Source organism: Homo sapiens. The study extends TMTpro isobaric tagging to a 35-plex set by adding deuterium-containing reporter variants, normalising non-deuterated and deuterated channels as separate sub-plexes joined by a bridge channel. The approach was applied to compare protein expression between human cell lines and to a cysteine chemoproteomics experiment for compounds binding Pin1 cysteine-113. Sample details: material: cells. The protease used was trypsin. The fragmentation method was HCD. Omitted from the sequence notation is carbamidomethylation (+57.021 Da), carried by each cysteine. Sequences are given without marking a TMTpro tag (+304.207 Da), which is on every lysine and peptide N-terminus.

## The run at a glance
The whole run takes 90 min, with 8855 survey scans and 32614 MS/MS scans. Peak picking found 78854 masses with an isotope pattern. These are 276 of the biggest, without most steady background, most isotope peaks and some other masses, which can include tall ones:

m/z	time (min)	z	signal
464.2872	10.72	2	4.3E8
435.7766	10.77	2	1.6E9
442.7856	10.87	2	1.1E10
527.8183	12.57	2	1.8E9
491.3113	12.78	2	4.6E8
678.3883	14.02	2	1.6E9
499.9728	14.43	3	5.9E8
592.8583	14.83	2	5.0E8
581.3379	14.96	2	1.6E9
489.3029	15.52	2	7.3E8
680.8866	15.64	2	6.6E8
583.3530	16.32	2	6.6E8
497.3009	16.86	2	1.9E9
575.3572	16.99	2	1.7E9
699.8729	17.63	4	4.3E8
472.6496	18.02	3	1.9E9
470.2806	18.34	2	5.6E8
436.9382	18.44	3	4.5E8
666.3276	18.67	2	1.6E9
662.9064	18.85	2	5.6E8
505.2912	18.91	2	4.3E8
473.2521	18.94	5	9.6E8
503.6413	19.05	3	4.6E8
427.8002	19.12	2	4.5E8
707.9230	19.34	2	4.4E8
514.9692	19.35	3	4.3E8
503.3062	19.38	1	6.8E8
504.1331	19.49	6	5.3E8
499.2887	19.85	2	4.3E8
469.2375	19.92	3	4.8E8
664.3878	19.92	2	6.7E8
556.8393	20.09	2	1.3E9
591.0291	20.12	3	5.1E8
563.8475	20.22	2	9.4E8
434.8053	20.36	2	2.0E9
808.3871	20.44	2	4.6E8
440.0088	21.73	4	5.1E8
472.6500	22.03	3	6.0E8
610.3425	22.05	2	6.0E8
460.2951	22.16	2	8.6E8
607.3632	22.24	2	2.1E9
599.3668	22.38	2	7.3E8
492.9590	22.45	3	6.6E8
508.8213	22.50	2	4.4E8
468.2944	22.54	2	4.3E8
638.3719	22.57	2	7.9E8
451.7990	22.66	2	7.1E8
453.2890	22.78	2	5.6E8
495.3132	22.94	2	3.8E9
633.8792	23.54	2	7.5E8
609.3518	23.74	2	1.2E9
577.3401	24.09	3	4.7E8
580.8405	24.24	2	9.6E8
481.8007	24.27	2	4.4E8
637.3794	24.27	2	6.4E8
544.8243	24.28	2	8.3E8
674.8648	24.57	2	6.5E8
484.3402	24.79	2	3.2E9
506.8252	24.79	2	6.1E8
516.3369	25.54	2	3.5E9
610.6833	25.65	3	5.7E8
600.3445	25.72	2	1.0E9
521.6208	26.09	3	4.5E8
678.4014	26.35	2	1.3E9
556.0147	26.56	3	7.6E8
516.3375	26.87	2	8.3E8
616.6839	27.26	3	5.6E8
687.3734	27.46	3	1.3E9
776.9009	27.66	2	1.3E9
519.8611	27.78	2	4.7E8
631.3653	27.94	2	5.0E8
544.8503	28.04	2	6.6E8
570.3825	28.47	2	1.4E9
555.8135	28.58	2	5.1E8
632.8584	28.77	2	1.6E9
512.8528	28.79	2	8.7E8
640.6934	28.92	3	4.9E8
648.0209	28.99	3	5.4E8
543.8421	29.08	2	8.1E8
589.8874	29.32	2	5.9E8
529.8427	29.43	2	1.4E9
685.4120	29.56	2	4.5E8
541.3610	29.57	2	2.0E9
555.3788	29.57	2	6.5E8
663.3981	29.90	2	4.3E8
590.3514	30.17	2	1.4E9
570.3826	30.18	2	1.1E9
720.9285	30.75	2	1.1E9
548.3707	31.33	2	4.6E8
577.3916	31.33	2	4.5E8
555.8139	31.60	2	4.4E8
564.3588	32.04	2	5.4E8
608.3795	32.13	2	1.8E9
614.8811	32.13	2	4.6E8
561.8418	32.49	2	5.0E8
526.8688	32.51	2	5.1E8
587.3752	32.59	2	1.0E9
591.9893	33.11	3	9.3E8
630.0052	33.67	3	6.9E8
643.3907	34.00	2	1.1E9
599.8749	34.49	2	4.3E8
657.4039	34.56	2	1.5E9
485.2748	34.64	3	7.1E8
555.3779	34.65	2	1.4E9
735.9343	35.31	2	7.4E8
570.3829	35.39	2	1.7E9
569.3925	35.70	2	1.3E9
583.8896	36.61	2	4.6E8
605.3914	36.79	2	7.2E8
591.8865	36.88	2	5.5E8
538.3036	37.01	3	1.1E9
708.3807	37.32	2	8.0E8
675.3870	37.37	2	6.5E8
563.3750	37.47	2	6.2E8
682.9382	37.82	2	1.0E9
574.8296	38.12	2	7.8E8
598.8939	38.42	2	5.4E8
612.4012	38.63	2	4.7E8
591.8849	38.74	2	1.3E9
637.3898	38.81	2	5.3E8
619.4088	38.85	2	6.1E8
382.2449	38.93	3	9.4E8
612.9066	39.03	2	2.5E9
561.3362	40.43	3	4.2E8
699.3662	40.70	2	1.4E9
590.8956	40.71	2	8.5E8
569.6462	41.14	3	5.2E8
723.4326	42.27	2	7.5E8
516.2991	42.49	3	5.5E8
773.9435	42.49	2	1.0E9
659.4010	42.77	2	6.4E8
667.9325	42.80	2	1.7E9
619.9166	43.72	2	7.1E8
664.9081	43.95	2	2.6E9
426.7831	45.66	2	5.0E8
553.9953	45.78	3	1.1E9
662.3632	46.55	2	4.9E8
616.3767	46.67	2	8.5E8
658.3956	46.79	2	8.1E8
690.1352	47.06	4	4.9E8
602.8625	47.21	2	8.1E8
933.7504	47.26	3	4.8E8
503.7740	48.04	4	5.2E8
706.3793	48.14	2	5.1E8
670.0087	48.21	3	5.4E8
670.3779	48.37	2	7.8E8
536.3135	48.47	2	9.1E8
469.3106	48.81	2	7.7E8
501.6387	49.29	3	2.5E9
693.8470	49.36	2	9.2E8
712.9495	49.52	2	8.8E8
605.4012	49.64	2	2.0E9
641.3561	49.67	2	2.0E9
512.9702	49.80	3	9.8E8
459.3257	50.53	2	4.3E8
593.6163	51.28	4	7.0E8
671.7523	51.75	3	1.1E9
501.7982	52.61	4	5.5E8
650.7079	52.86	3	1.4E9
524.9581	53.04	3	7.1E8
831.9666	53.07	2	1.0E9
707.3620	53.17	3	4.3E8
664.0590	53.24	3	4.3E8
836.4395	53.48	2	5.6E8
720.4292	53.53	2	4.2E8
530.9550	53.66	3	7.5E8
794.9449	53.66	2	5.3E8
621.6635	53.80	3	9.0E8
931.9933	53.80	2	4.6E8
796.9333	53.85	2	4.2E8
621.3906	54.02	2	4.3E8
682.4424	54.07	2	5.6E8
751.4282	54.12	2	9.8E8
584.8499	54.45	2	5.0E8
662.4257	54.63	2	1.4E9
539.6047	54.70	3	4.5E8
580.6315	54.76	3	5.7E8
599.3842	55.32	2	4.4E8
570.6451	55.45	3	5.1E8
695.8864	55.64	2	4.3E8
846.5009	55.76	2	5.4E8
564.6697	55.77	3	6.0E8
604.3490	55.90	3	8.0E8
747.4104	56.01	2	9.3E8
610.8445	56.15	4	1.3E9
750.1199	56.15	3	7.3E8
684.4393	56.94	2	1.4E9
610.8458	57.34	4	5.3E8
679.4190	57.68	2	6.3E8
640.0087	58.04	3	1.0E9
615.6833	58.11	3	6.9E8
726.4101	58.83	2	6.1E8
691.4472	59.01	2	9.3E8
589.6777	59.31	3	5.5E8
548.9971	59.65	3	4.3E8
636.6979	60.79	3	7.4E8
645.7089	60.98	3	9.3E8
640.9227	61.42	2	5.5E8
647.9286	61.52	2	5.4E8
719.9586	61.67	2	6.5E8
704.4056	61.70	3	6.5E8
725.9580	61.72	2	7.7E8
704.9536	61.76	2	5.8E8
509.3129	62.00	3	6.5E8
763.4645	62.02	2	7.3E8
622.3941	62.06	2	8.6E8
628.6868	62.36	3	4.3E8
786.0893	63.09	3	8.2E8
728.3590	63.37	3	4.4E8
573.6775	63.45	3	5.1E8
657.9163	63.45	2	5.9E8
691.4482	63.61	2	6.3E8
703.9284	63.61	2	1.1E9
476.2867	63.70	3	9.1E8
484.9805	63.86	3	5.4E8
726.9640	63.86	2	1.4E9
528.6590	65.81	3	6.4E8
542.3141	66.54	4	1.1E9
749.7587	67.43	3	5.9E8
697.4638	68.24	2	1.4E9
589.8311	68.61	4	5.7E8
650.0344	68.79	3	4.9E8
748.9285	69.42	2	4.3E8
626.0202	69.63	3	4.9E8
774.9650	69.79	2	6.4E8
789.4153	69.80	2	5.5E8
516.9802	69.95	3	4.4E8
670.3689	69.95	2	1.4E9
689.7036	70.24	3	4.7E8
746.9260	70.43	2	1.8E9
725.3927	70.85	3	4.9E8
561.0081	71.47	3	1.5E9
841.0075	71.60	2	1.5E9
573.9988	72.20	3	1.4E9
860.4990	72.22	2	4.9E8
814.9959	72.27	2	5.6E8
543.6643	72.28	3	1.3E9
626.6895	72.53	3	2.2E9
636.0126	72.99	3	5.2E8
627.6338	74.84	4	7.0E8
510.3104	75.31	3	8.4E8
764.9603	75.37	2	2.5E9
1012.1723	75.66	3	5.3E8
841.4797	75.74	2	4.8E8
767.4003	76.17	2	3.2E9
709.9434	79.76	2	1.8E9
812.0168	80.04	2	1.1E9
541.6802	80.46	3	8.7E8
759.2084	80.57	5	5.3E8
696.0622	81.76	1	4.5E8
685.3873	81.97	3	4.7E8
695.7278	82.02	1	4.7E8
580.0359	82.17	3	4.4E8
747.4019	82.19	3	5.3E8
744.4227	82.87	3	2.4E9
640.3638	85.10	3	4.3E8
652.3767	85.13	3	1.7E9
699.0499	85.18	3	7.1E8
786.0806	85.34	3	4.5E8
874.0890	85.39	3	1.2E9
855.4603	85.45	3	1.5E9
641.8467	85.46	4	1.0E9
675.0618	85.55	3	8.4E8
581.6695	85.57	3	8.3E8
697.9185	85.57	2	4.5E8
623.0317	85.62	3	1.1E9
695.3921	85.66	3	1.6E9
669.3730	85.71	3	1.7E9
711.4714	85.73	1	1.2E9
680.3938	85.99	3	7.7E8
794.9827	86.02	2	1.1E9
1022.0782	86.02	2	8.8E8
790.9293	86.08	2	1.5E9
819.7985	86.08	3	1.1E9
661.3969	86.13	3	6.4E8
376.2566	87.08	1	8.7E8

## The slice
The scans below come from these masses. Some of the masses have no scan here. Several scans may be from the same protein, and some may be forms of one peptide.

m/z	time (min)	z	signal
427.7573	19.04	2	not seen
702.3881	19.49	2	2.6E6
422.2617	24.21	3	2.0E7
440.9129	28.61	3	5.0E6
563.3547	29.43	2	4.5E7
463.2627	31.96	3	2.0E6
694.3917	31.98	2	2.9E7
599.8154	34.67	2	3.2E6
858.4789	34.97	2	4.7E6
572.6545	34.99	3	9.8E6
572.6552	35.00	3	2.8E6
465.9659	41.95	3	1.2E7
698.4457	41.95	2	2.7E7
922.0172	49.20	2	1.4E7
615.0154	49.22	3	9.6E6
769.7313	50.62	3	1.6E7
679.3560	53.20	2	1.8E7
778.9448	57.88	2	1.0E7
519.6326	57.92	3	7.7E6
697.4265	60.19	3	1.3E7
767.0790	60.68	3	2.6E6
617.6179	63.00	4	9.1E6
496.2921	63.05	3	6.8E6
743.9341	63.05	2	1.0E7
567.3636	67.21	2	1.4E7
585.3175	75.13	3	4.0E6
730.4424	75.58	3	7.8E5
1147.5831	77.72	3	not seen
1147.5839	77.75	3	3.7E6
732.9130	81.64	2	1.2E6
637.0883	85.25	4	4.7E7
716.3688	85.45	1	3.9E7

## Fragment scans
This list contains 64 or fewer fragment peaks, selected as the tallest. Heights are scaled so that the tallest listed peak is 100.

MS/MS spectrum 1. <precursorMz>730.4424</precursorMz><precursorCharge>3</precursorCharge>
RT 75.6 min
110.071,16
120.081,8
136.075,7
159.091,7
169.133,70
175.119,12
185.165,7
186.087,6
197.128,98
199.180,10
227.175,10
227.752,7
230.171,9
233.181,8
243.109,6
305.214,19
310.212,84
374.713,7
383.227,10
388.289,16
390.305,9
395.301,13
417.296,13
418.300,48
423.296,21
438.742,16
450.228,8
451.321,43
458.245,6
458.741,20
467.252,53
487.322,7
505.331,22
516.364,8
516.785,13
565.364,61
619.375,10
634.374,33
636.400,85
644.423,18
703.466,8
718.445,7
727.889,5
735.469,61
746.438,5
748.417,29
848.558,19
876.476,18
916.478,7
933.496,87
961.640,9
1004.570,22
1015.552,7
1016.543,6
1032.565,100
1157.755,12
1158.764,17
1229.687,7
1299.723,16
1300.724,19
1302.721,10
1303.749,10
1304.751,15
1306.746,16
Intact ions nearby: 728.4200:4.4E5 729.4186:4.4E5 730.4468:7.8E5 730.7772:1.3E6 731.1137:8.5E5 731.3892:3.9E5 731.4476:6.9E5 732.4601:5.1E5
Plausible peptides:
1) ISENQGVPVLIVANK - confident
Fragment annotation:
169.13  internal VP-CO
186.09  internal QG
197.13  internal VP
199.18  internal LI-CO
227.18  internal LI
243.11  internal NQ
305.21  cleaved tag
310.21  internal PVL
390.31  a1
418.30  b1
423.30  internal PVLI
451.32  y1
487.32  b2-H2O
505.33  b2
565.36  y2
619.38  y3-NH3
634.37  b3
636.40  y3
718.45  y4-NH3
735.47  y4
748.42  b4
848.56  y5
876.48  b5
916.48  b6-NH3
933.50  b6
961.64  y6
1004.57  a7
1032.57  b7
1157.76  y8
1158.76  y8 13C

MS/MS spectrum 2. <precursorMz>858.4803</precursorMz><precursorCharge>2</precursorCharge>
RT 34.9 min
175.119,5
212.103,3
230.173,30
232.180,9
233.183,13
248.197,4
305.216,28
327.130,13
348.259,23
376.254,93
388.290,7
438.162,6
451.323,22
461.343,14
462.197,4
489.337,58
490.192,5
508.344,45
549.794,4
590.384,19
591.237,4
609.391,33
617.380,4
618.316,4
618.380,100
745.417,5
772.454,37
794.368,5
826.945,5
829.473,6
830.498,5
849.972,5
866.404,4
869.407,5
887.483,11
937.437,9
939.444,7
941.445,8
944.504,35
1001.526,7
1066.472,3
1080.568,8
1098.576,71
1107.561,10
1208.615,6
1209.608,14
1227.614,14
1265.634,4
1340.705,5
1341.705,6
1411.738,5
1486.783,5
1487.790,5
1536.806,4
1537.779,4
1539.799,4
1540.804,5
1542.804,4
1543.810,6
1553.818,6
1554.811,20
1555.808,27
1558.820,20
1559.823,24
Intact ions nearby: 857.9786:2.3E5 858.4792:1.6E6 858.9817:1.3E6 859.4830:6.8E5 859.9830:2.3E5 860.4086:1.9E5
Plausible peptides:
1) AIEPNDYTGK - confident
Fragment annotation:
212.10  internal PN
305.22  cleaved tag
327.13  internal PND
348.26  a1
376.25  b1
451.32  y1
461.34  a2
489.34  b2
490.19  internal PNDY
508.34  y2
549.79  y7++
590.38  a3
609.39  y3
618.38  b3
772.45  y4
829.47  b5
849.97  precursor-NH3++
887.48  y5
944.50  b6
1001.53  y6
1080.57  y7-H2O
1098.58  y7
1107.56  b7
1208.62  b8
1209.61  y8-H2O
1227.61  y8
1265.63  b9
1340.71  y9
1341.71  y9 13C

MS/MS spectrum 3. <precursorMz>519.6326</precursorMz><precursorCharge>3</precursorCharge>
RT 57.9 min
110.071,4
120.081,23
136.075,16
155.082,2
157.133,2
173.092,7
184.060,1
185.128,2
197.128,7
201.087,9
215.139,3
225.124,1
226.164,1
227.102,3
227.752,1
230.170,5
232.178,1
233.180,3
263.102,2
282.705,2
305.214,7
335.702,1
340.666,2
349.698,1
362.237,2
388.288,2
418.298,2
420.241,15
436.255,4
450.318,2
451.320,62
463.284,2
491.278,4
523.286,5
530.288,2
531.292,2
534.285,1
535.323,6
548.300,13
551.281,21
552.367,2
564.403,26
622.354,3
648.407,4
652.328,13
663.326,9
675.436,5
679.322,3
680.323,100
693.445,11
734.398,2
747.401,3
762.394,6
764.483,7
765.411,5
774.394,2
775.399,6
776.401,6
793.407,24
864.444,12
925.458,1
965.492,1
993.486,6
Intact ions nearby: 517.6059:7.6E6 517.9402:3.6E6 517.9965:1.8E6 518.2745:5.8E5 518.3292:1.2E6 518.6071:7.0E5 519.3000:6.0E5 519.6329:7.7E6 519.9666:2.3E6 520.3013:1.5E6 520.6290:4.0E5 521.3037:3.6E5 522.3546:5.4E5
Plausible peptides:
1) DMEIAELK - confident
Fragment annotation:
157.13  internal IA-CO
173.09  internal AE-CO
185.13  internal IA
201.09  internal AE
226.16  y1++
282.71  y2++
305.21  cleaved tag
420.24  b1
451.32  y1
523.29  a2
551.28  b2
564.40  y2
652.33  a3
675.44  y3-H2O
680.32  b3
693.45  y3
764.48  y4
765.41  a4
775.40  b4-H2O
793.41  b4
864.44  b5
965.49  a6
993.49  b6

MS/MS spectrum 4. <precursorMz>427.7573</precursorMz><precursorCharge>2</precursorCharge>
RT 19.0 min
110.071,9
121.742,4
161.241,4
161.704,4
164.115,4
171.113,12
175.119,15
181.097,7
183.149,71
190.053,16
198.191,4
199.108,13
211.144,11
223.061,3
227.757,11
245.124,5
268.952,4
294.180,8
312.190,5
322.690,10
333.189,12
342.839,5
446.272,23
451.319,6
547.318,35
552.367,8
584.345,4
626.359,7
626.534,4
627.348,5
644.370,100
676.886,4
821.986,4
Plausible peptides: not identified

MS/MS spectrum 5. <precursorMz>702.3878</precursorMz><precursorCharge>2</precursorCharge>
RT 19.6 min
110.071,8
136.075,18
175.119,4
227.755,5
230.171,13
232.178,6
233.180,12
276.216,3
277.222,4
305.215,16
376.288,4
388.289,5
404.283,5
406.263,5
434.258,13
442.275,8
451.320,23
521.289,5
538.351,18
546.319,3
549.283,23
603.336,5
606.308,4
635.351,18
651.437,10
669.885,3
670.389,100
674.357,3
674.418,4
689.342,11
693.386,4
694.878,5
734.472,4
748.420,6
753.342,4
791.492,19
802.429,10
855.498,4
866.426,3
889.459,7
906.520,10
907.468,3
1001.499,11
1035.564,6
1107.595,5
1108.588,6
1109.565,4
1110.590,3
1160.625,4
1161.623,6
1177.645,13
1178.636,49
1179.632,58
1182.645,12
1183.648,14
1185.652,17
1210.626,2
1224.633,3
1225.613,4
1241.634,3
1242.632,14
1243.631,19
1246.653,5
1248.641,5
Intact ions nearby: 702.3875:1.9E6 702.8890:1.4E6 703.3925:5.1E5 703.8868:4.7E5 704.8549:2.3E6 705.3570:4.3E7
Plausible peptides:
1) EDGM[Oxidation]LSK - confident
Fragment annotation:
305.22  cleaved tag
406.26  a1
434.26  b1
451.32  y1
521.29  a2
538.35  y2
549.28  b2
606.31  b3
651.44  y3
670.39  precursor-CH4SO++
689.34  b4-CH4SO
693.39  precursor-H2O++
734.47  y4-CH4SO
753.34  b4
791.49  y5-CH4SO
802.43  b5-CH4SO
855.50  y5
866.43  b5
889.46  b6-CH4SO
906.52  y6-CH4SO

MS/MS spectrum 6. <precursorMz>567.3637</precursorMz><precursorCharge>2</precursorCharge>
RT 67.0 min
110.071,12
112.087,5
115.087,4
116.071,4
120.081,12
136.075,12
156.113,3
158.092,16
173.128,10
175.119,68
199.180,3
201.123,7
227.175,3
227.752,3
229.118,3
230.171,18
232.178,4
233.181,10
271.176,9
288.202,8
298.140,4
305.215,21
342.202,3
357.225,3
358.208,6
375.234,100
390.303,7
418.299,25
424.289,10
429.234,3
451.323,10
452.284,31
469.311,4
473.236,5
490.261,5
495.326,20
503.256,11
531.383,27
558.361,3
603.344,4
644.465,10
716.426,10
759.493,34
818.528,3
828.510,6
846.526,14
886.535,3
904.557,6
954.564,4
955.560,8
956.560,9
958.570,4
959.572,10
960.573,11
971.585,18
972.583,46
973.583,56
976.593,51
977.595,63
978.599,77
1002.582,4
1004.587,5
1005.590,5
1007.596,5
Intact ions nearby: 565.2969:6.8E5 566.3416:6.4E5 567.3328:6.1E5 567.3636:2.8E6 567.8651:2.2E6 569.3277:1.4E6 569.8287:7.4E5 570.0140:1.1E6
Plausible peptides:
1) LLLDSLR - confident
Fragment annotation:
112.09  R-NH3 immonium
158.09  y1-NH3
175.12  y1
271.18  y2-NH3
288.20  y2
305.22  cleaved tag
342.20  internal LLD
357.23  y3-H2O
358.21  y3-NH3
375.23  y3
390.30  a1
418.30  b1
429.23  internal LLDS
473.24  y4-NH3
490.26  y4
531.38  b2
558.36  precursor-H2O++
603.34  y5
644.47  b3
716.43  y6
759.49  b4
818.53  a5
828.51  b5-H2O
846.53  b5

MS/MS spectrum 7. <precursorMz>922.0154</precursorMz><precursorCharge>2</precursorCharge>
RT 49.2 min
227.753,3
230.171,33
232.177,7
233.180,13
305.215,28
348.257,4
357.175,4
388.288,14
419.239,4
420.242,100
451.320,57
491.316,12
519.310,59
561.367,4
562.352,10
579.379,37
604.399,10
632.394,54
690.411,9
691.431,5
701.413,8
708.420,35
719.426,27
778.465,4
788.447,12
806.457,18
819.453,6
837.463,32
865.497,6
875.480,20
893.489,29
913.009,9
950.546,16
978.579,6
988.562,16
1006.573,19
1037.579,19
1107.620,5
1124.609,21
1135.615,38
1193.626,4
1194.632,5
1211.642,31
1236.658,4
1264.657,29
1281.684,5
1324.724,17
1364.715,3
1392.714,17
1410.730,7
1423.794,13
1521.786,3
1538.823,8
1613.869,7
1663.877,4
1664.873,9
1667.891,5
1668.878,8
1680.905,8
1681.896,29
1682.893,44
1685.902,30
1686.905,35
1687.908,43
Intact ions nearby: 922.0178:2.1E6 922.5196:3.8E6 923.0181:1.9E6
Plausible peptides:
1) DVLSSSLEEQK - confident
Fragment annotation:
305.22  cleaved tag
420.24  b1
451.32  y1
491.32  a2
519.31  b2
561.37  y2-H2O
562.35  y2-NH3
579.38  y2
604.40  a3
632.39  b3
690.41  y3-H2O
691.43  a4
701.41  b4-H2O
708.42  y3
719.43  b4
778.47  a5
788.45  b5-H2O
806.46  b5
819.45  y4-H2O
837.46  y4
865.50  a6
875.48  b6-H2O
893.49  b6
913.01  precursor-H2O++
950.55  y5
978.58  a7
988.56  b7-H2O
1006.57  b7
1037.58  y6
1107.62  a8
1124.61  y7
1135.62  b8
1193.63  y8-H2O
1194.63  y8-H2O 13C
1211.64  y8
1236.66  a9
1264.66  b9
1324.72  y9
1364.72  a10
1392.71  b10
1423.79  y10

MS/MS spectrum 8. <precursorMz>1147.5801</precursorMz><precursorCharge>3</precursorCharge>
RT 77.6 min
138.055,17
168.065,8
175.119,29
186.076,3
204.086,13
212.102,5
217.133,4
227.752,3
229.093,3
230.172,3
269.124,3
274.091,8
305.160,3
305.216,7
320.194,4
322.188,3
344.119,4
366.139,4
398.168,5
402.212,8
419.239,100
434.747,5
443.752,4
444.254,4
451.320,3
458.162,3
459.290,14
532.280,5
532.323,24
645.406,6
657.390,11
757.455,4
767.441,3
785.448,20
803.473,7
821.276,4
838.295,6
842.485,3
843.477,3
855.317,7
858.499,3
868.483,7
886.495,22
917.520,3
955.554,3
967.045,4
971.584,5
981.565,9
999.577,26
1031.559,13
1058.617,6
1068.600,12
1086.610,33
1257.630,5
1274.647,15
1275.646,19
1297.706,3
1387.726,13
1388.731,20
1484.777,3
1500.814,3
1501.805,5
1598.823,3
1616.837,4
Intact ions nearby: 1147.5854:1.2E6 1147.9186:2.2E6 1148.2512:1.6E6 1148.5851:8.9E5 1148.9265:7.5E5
Plausible peptides:
1) PGPTQTLSPNGENNNDIIQDNNGTIIPFR - confident
Fragment annotation:
175.12  y1
212.10  internal PN
229.09  internal NN
269.12  internal PNG
305.16  y2-NH3
305.22  cleaved tag
322.19  y2
344.12  internal NND
398.17  internal PNGE
402.21  y3-NH3
419.24  y3
458.16  internal NNND
459.29  b2
532.32  y4
645.41  y5
657.39  b4
757.46  a5
767.44  b5-H2O
785.45  b5
803.47  y7
858.50  a6
868.48  b6-H2O
886.50  b6
917.52  y8
971.58  a7
981.57  b7-H2O
999.58  b7
1031.56  y9
1058.62  a8
1068.60  b8-H2O
1086.61  b8
1257.63  y11-NH3
1274.65  y11
1275.65  y11 13C
1297.71  b10
1387.73  y12
1388.73  y12 13C
1500.81  y13
1501.81  y13 13C
1598.82  y14-NH3

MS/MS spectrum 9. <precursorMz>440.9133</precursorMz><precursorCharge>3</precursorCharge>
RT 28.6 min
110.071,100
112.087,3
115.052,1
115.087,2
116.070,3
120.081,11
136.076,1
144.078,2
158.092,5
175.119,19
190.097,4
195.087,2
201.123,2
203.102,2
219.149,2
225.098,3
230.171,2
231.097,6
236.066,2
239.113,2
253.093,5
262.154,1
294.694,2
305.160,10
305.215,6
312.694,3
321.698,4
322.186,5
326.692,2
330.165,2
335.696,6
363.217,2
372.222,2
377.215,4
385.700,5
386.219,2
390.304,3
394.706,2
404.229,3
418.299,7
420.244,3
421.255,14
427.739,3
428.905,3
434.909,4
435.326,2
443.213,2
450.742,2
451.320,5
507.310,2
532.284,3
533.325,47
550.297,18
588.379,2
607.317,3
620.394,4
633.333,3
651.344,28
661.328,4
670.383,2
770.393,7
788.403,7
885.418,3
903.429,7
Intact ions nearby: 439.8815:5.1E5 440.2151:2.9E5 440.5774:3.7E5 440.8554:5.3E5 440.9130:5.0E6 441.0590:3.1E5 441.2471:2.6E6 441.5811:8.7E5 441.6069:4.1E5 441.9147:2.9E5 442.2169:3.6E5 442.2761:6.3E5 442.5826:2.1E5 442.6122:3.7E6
Plausible peptides:
1) LDHTEVFR - confident
Fragment annotation:
110.07  H immonium
112.09  R-NH3 immonium
120.08  F immonium
158.09  y1-NH3
175.12  y1
203.10  internal TE-CO
225.10  internal DH-CO
231.10  internal TE
239.11  internal HT
253.09  internal DH
305.16  y2-NH3
305.22  cleaved tag
322.19  y2
326.69  b3-H2O++
330.17  internal TEV
335.70  b3++
377.22  b4-H2O++
385.70  y6-H2O++
386.22  b4++
390.30  a1
394.71  y6++
404.23  y3-NH3
418.30  b1
421.26  y3
434.91  precursor-H2O+++
443.21  y7-H2O++
450.74  b5++
532.28  y4-H2O
533.33  b2
550.30  y4
633.33  y5-H2O
651.34  y5
670.38  b3
770.39  y6-H2O
788.40  y6
885.42  y7-H2O
903.43  y7

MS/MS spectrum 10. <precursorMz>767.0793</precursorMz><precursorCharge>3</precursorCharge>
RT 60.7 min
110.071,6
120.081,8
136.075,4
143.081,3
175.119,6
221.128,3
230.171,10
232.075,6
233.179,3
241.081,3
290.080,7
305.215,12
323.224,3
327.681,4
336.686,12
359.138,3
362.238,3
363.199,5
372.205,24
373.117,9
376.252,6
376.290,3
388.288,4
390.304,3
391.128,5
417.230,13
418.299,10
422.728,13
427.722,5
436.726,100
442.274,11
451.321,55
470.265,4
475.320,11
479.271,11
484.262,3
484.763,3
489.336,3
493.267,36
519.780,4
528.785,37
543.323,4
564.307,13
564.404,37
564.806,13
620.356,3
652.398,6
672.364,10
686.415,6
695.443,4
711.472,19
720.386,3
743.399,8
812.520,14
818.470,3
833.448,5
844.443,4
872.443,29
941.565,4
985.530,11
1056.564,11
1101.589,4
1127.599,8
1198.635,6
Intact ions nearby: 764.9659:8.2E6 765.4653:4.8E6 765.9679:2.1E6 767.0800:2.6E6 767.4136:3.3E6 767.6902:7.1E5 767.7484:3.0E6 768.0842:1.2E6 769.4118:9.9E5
Plausible peptides:
1) HTEAEIAAACETFLK - confident
Fragment annotation:
110.07  H immonium
120.08  F immonium
143.08  internal AA
232.08  internal AC
290.08  internal CE
305.22  cleaved tag
327.68  b3-H2O++
336.69  b3++
363.20  b4-H2O++
372.21  b4++
373.12  internal CET-H2O
391.13  internal CET
427.72  b5-H2O++
436.73  b5++
442.27  b1
451.32  y1
484.26  b6-H2O++
484.76  b6-H2O++ 13C
493.27  b6++
519.78  b7-H2O++
528.79  b7++
543.32  b2
564.31  b8++
564.40  y2
564.81  b8++ 13C
672.36  b3
711.47  y3
743.40  b4
812.52  y4
844.44  a5
872.44  b5
941.57  y5
985.53  b6
1056.56  b7
1101.59  y6
1127.60  b8
1198.64  b9

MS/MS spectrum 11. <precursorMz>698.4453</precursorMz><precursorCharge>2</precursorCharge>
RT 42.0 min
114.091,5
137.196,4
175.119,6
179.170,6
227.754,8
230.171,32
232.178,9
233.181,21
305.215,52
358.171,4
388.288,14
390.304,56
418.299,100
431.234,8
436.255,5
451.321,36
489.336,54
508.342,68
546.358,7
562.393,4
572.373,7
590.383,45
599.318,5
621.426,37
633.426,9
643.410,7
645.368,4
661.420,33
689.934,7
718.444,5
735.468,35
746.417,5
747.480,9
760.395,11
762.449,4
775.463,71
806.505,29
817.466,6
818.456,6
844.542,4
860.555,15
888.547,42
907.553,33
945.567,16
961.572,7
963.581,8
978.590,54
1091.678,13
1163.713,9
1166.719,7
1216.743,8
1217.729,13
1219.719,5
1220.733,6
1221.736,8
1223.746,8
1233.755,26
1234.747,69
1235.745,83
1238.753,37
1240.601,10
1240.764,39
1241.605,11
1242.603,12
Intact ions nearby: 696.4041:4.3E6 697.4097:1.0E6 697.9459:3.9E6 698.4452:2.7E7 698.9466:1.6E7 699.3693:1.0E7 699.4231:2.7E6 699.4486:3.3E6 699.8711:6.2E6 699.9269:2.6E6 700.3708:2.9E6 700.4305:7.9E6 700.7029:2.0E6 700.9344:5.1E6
Plausible peptides:
1) IATANLGK - confident
Fragment annotation:
305.22  cleaved tag
358.17  internal ATAN
390.30  a1
418.30  b1
451.32  y1
489.34  b2
508.34  y2
562.39  a3
572.37  b3-H2O
590.38  b3
621.43  y3
633.43  a4
643.41  b4-H2O
661.42  b4
689.93  precursor-NH3++
718.44  y4-NH3
735.47  y4
775.46  b5
806.51  y5
860.56  a6
888.55  b6
907.55  y6
945.57  b7
961.57  y7-NH3
978.59  y7

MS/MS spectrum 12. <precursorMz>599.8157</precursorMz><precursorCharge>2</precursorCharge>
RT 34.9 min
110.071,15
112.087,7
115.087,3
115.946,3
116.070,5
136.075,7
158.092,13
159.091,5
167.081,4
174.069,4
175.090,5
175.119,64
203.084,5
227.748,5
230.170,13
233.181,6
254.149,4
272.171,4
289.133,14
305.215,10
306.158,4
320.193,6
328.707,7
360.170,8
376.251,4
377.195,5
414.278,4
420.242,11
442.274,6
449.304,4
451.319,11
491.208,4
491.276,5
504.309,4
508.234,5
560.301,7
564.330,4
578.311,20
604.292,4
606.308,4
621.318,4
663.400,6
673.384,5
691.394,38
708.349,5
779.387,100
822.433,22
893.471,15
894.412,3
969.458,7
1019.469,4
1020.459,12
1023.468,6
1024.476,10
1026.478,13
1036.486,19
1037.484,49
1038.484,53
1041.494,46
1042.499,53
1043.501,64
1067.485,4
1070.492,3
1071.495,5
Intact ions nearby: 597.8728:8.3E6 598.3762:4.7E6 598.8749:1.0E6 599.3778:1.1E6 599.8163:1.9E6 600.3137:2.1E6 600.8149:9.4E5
Plausible peptides:
1) DASLMAMR - confident
Fragment annotation:
112.09  R-NH3 immonium
158.09  y1-NH3
175.09  internal MA-CO
175.12  y1
203.08  internal MA
289.13  y2-NH3
305.22  cleaved tag
306.16  y2
360.17  y3-NH3
377.20  y3
420.24  b1
491.21  y4-NH3
491.28  b2
508.23  y4
560.30  b3-H2O
578.31  b3
604.29  y5-NH3
621.32  y5
663.40  a4
673.38  b4-H2O
691.39  b4
708.35  y6
779.39  y7
822.43  b5
893.47  b6

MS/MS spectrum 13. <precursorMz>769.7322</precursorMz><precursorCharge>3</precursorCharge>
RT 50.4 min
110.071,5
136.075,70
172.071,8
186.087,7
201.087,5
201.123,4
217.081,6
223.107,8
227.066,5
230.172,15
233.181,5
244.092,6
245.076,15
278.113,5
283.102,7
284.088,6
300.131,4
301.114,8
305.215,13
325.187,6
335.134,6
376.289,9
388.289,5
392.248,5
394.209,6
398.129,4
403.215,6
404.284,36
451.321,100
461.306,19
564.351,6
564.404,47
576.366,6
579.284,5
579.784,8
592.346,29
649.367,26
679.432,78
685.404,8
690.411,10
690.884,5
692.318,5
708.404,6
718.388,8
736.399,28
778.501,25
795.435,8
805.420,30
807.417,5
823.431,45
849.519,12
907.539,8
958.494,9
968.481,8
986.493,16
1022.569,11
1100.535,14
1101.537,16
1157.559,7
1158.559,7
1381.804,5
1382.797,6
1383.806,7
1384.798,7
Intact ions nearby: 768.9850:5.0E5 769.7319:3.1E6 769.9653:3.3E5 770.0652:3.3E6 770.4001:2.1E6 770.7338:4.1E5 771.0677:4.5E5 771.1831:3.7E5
Plausible peptides:
1) VGMGSSYNGQDEVDIK - confident
Fragment annotation:
136.08  Y immonium
172.07  internal NG
186.09  internal GQ
217.08  internal DE-CO
227.07  internal DE-H2O
244.09  internal QD
245.08  internal DE
278.11  internal YN
300.13  internal NGQ
301.11  internal GQD
305.22  cleaved tag
335.13  internal YNG
376.29  a1
404.28  b1
451.32  y1
461.31  b2
564.35  a3
564.40  y2
592.35  b3
649.37  b4
679.43  y3
708.40  a5
718.39  b5-H2O
736.40  b5
778.50  y4
795.44  a6
805.42  b6-H2O
823.43  b6
907.54  y5
958.49  a7
968.48  b7-H2O
986.49  b7
1022.57  y6
1100.54  b8
1101.54  b8 13C
1157.56  b9
1158.56  b9 13C

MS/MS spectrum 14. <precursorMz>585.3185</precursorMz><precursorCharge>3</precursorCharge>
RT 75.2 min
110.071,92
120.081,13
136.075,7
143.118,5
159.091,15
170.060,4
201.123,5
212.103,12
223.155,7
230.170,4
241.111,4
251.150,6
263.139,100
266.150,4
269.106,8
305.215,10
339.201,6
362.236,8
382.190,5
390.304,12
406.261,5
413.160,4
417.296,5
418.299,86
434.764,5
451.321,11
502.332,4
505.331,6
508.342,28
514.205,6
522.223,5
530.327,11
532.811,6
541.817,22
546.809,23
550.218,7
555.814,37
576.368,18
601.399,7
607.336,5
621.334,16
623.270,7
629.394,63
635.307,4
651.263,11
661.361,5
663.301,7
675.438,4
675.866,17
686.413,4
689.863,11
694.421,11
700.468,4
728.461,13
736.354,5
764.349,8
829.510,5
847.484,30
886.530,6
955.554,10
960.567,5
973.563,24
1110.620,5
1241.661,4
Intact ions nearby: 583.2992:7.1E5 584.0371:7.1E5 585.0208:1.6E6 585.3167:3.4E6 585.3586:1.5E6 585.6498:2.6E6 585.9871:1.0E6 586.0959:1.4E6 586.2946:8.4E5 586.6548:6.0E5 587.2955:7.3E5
Plausible peptides:
1) LPNVTGSHMHLPF - confident
Fragment annotation:
110.07  H immonium
120.08  F immonium
201.12  internal VT
212.10  internal PN
223.16  internal HL-CO
241.11  internal HM-CO
251.15  internal HL
263.14  y2
269.11  internal HM
305.22  cleaved tag
382.19  internal MHL
390.30  a1
413.16  internal GSHM
418.30  b1
546.81  b8-H2O++
555.81  b8++
601.40  a3
621.33  b9++
629.39  b3
689.86  b10++
700.47  a4
728.46  b4
829.51  b5
886.53  b6
955.55  b7-H2O
973.56  b7
1110.62  b8
1241.66  b9

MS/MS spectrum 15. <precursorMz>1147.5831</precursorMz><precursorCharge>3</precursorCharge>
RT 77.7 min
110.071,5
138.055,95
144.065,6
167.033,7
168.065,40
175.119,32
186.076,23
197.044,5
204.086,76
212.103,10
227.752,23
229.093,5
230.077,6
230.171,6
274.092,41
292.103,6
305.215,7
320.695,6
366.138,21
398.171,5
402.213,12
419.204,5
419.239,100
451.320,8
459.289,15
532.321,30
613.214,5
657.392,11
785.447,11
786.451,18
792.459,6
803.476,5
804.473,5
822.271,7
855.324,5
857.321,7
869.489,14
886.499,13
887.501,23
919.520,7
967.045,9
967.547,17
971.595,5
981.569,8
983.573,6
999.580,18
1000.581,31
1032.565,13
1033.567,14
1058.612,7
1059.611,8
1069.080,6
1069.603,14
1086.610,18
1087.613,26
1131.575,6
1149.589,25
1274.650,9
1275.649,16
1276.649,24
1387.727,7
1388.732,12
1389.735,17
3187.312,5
The same precursor as scan 8 and at about the same time. The peaks in common include that scan's b7, b8, y1, y3, y4, y7, y11 and y12.
Plausible peptides:
1) PGPTQTLSPNGENNNDIIQDNNGTIIPFR - fairly confident
Fragment annotation:
175.12  y1
305.22  cleaved tag
402.21  y3-NH3
419.24  y3
459.29  b2
532.32  y4
657.39  b4
785.45  b5
786.45  y7-NH3
803.48  y7
886.50  b6
981.57  b7-H2O
999.58  b7
1058.61  a8
1059.61  a8 13C
1086.61  b8
1274.65  y11
1387.73  y12
1388.73  y12 13C
1389.74  y12 13C2

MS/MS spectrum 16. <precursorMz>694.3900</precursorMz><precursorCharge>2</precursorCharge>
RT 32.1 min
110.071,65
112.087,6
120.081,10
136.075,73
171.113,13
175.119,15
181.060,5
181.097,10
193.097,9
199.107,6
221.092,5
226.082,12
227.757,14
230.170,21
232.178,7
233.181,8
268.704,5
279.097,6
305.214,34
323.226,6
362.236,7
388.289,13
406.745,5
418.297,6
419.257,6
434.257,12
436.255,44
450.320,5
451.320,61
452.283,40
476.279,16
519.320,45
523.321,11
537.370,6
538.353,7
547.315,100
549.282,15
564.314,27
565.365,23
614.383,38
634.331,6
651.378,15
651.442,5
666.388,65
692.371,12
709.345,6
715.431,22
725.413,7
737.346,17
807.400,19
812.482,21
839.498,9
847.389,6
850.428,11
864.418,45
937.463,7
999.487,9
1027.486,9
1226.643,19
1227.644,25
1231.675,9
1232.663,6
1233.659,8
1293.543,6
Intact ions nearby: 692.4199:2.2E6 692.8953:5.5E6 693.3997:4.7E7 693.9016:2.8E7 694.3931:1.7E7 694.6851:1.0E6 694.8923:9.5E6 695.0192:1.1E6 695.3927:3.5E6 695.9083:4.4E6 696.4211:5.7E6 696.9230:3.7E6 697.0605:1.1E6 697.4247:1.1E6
Against scan 5, this peptide measures about 16.00 Da lighter. Recurring here: scan 5's b1, b2, y1, y2 and y3. Moved by the same mass: that scan's b4 to 737.35, b5 to 850.43, y5 to 839.50.
Plausible peptides:
1) EDGMLSK - fairly confident
Fragment annotation:
305.21  cleaved tag
434.26  b1
451.32  y1
538.35  y2
549.28  b2
651.44  y3
737.35  b4
839.50  y5
850.43  b5
937.46  b6

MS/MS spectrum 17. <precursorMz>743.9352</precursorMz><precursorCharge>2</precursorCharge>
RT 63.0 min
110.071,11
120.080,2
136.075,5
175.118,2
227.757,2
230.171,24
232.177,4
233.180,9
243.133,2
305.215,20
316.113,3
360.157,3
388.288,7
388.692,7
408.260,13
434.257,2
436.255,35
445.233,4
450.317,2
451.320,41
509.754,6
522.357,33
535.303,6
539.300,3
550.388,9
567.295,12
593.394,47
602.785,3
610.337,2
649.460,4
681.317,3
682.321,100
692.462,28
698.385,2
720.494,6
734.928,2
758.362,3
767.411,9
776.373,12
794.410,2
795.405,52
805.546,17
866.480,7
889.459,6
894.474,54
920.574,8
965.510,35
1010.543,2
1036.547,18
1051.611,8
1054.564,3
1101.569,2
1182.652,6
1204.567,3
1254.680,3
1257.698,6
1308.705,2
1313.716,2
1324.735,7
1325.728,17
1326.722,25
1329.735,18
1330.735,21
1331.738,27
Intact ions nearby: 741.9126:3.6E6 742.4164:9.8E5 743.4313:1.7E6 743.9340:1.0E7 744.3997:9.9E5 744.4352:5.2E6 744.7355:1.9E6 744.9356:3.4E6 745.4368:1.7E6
Plausible peptides:
1) MMDIVAAK - confident
Fragment annotation:
305.22  cleaved tag
360.16  internal MDI
408.26  a1
436.26  b1
451.32  y1
522.36  y2
539.30  a2
567.30  b2
593.39  y3
682.32  b3
692.46  y4
734.93  precursor-H2O++
767.41  a4
795.41  b4
805.55  y5
866.48  a5
894.47  b5
920.57  y6
965.51  b6
1036.55  b7
1051.61  y7

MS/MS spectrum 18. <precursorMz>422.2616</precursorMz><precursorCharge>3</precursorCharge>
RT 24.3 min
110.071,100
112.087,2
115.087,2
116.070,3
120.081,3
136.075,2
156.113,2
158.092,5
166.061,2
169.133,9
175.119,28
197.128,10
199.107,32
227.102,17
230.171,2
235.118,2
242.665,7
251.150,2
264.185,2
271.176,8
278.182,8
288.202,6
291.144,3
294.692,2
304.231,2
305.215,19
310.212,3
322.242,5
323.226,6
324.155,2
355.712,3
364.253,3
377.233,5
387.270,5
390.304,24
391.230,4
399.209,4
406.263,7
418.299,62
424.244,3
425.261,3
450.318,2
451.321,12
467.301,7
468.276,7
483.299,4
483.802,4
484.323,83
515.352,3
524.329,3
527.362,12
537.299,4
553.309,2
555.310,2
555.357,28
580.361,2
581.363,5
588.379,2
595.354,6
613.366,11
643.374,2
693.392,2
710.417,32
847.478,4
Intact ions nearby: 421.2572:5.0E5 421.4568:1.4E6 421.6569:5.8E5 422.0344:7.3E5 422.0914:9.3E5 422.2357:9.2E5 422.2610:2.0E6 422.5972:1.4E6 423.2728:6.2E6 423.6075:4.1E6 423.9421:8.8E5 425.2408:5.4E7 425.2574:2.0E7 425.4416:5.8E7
Plausible peptides:
1) IHPEPVIR - confident
Fragment annotation:
110.07  H immonium
112.09  R-NH3 immonium
158.09  y1-NH3
169.13  internal PV-CO
175.12  y1
197.13  internal PV
199.11  internal PE-CO
227.10  internal PE
235.12  internal HP
242.67  y4++
271.18  y2-NH3
278.18  b2++
288.20  y2
305.22  cleaved tag
310.21  internal PVI
324.16  internal PEP
355.71  y6++
387.27  y3
390.30  a1
391.23  b4++
418.30  b1
424.24  y7++
467.30  y4-NH3
484.32  y4
527.36  a2
555.36  b2
595.35  y5-H2O
613.37  y5
693.39  y6-NH3
710.42  y6
847.48  y7

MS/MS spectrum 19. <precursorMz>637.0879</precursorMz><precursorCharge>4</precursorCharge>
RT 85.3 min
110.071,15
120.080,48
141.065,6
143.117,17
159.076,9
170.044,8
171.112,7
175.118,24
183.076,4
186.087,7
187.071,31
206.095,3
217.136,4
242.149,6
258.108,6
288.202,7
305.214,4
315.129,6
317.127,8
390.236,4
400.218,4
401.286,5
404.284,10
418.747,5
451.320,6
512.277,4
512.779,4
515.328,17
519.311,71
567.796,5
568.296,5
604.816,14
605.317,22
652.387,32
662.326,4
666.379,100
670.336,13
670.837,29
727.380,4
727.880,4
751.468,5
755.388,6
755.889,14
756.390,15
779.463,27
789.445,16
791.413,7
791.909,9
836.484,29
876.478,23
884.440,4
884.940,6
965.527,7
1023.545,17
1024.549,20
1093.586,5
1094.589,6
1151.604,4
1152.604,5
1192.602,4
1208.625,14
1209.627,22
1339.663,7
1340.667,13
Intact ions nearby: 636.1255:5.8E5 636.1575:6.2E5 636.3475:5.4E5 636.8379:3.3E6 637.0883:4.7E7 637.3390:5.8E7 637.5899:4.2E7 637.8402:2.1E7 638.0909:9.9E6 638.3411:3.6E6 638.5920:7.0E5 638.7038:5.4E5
Plausible peptides:
1) VDFLGEAGIMGQFSHHNIIR - confident
Fragment annotation:
110.07  H immonium
120.08  F immonium
143.12  internal LG-CO
159.08  internal GE-CO
171.11  internal LG
175.12  y1
186.09  internal GQ
187.07  internal GE
242.15  internal AGI
258.11  internal GEA
288.20  y2
305.21  cleaved tag
315.13  internal GEAG
317.13  internal MGQ
401.29  y3
404.28  b1
512.28  y8++
512.78  y8++ 13C
515.33  y4
519.31  b2
567.80  y9-NH3++
568.30  y9-NH3++ 13C
604.82  y10++
652.39  y5
666.38  b3
670.34  y11++
751.47  a4
755.39  y13++
779.46  b4
789.45  y6
836.48  b5
876.48  y7
965.53  b6
1023.55  y8
1024.55  y8 13C
1093.59  b8
1094.59  b8 13C
1151.60  y9
1152.60  y9 13C
1208.63  y10
1339.66  y11

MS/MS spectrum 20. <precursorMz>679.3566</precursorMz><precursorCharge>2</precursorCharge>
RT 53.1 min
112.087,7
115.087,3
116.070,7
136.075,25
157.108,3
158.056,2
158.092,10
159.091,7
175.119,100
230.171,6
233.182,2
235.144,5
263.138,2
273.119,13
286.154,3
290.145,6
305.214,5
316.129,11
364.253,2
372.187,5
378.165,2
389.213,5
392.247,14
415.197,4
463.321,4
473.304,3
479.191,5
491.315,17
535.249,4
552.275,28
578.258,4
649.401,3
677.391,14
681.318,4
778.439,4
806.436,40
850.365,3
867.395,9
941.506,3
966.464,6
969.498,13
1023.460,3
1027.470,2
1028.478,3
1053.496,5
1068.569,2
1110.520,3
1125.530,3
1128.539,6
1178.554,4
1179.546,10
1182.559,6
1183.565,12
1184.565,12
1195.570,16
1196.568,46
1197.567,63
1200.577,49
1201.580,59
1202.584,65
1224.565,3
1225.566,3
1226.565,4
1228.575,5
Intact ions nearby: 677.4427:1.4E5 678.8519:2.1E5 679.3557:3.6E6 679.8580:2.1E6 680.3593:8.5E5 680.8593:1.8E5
Plausible peptides:
1) SVWEYVDR - confident
Fragment annotation:
112.09  R-NH3 immonium
136.08  Y immonium
157.11  y1-H2O
158.09  y1-NH3
159.09  W immonium
175.12  y1
235.14  internal YV-CO
263.14  internal YV
273.12  y2-NH3
286.15  internal VW
290.15  y2
305.21  cleaved tag
316.13  internal WE
364.25  a1
372.19  y3-NH3
378.17  internal YVD
389.21  y3
392.25  b1
415.20  internal VWE
463.32  a2
473.30  b2-H2O
479.19  internal WEY
491.32  b2
535.25  y4-NH3
552.28  y4
578.26  internal VWEY
649.40  a3
677.39  b3
681.32  y5
778.44  a4
806.44  b4
850.37  y6-NH3
867.40  y6
941.51  a5
966.46  y7
969.50  b5
1068.57  b6

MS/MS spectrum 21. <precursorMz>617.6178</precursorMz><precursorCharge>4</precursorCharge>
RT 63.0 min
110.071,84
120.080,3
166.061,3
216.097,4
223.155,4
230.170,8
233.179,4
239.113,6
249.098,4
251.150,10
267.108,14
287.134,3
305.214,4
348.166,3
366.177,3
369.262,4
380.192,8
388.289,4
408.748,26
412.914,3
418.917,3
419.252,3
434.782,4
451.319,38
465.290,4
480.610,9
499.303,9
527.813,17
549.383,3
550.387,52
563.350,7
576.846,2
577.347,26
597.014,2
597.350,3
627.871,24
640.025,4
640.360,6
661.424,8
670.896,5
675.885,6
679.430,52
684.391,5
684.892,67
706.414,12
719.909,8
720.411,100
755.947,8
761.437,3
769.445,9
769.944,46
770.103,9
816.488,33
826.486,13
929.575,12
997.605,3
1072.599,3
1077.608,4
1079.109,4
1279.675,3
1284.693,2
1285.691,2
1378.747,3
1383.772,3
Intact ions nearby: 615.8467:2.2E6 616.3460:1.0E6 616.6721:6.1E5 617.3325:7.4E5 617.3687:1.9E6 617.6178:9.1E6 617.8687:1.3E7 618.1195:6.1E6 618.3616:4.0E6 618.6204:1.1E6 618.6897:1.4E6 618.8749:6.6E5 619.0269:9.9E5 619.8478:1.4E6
Plausible peptides:
1) KMEGVTNAVLHEVK - confident
Fragment annotation:
110.07  H immonium
216.10  internal TN
223.16  internal LH-CO
239.11  internal HE-CO
249.10  internal HE-H2O
251.15  internal LH
267.11  internal HE
287.13  internal TNA
305.21  cleaved tag
348.17  internal HEV-H2O
366.18  internal HEV
369.26  b1++
380.19  internal LHE
408.75  y4++
434.78  b2++
451.32  y1
465.29  y5++
499.30  b3++
527.81  b4++
550.39  y2
577.35  b5++
597.01  b11+++
597.35  b11+++ 13C
627.87  b6++
640.03  b12+++
640.36  b12+++ 13C
661.42  y3-H2O
675.89  b7-H2O++
679.43  y3
684.89  b7++
720.41  b8++
761.44  b9-NH3++
769.94  b9++
816.49  y4
826.49  b10++
929.58  y5
997.61  b3

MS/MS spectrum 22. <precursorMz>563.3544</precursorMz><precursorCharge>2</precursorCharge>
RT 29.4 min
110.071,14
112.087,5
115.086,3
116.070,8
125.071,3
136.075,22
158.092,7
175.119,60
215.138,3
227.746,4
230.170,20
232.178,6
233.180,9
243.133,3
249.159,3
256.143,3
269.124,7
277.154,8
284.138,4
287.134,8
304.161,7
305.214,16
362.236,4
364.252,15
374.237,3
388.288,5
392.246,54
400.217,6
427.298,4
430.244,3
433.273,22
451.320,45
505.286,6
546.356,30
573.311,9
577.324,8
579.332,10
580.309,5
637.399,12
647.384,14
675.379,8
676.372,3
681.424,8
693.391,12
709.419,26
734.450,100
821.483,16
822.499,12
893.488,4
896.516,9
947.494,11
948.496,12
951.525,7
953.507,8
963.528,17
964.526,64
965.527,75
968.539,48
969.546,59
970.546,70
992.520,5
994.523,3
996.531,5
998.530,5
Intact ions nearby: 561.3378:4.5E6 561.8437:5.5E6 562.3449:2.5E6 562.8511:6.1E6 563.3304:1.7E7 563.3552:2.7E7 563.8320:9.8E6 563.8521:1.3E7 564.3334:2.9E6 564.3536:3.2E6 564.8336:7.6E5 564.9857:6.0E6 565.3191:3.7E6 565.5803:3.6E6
Plausible peptides: unassigned

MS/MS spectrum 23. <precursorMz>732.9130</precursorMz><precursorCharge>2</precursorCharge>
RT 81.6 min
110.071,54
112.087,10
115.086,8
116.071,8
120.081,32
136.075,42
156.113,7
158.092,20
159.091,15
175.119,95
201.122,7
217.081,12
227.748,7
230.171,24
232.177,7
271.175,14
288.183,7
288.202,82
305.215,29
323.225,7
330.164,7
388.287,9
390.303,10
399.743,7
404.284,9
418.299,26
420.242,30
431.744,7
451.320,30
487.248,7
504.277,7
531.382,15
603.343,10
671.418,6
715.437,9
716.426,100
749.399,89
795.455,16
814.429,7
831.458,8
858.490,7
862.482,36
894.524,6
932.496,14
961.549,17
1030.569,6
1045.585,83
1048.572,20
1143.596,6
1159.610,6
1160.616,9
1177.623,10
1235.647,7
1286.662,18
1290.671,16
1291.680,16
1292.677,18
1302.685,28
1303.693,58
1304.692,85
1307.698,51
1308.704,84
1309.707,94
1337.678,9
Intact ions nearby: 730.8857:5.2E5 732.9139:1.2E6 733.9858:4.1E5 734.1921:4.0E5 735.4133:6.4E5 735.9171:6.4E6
Plausible peptides:
1) DLTDIVSELR - confident
Fragment annotation:
112.09  R-NH3 immonium
158.09  y1-NH3
175.12  y1
217.08  internal TD
271.18  y2-NH3
288.20  y2
305.22  cleaved tag
330.16  internal LTD
420.24  b1
487.25  y4-NH3
504.28  y4
603.34  y5
716.43  y6
749.40  b4
814.43  y7-NH3
831.46  y7
862.48  b5
932.50  y8
961.55  b6
1030.57  b7-H2O
1045.59  y9
1048.57  b7
1159.61  b8-H2O
1160.62  b8-H2O 13C
1177.62  b8

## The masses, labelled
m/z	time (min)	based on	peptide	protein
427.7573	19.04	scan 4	unknown	-
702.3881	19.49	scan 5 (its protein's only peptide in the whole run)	EDGM[Oxidation]LSK	C3 of Bos taurus, a contaminant (rests on one peptide)
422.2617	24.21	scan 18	IHPEPVIR	SBF1
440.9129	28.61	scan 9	LDHTEVFR	SBF1
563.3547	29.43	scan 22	unknown	-
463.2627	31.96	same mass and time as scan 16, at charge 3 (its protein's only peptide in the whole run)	EDGMLSK	C3 of Bos taurus, a contaminant (rests on one peptide)
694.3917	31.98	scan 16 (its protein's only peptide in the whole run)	EDGMLSK	C3 of Bos taurus, a contaminant (rests on one peptide)
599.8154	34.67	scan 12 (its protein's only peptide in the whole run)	DASLMAMR	KATNAL1 (or a close relative) (rests on one peptide)
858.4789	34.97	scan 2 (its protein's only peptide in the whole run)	AIEPNDYTGK	GGCT (rests on one peptide)
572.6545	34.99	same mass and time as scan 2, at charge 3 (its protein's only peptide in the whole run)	AIEPNDYTGK	GGCT (rests on one peptide)
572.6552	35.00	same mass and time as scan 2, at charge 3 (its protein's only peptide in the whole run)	AIEPNDYTGK	GGCT (rests on one peptide)
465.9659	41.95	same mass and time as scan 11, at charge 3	IATANLGK	TMEM214
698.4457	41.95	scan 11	IATANLGK	TMEM214
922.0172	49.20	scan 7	DVLSSSLEEQK	TRIP11
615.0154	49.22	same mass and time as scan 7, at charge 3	DVLSSSLEEQK	TRIP11
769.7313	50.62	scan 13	VGMGSSYNGQDEVDIK	FTO
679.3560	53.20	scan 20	SVWEYVDR	SBF1
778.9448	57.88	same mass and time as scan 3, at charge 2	DMEIAELK	TRIP11
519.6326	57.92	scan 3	DMEIAELK	TRIP11
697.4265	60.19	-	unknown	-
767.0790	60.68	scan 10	HTEAEIAAACETFLK	FTO
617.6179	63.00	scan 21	KMEGVTNAVLHEVK	FTO
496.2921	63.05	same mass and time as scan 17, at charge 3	MMDIVAAK	TRIP11
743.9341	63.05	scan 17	MMDIVAAK	TRIP11
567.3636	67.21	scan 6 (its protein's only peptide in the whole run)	LLLDSLR	MGAT2 (rests on one peptide)
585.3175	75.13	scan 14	LPNVTGSHMHLPF	RPRD1A
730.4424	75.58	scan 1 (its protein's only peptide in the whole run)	ISENQGVPVLIVANK	ARL4A (rests on one peptide)
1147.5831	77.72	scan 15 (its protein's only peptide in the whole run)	PGPTQTLSPNGENNNDIIQDNNGTIIPFR	MAPRE2 (rests on one peptide)
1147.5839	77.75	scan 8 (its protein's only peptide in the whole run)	PGPTQTLSPNGENNNDIIQDNNGTIIPFR	MAPRE2 (rests on one peptide)
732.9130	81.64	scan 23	DLTDIVSELR	FTO
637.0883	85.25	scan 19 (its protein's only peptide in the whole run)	VDFLGEAGIMGQFSHHNIIR	EPHA2 (rests on one peptide)
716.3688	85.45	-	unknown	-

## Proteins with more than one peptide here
- Scans 3, 7 and 17: 3 peptides of Thyroid receptor-interacting protein 11 (TRIP11, Q15643). These scans cover residues 772-779, 794-804 and 1122-1129 of its 1979 residues.
- Scans 9, 18 and 20: 3 peptides of Myotubularin-related protein 5 (SBF1, O95248). These scans cover residues 140-147, 392-399 and 1553-1560 of its 1868 residues.
- Scans 10, 13, 21 and 23: 4 peptides of Alpha-ketoglutarate-dependent dioxygenase FTO (FTO, Q9C0B1). These scans cover residues 127-141, 179-194, 409-422 and 488-497 of its 505 residues.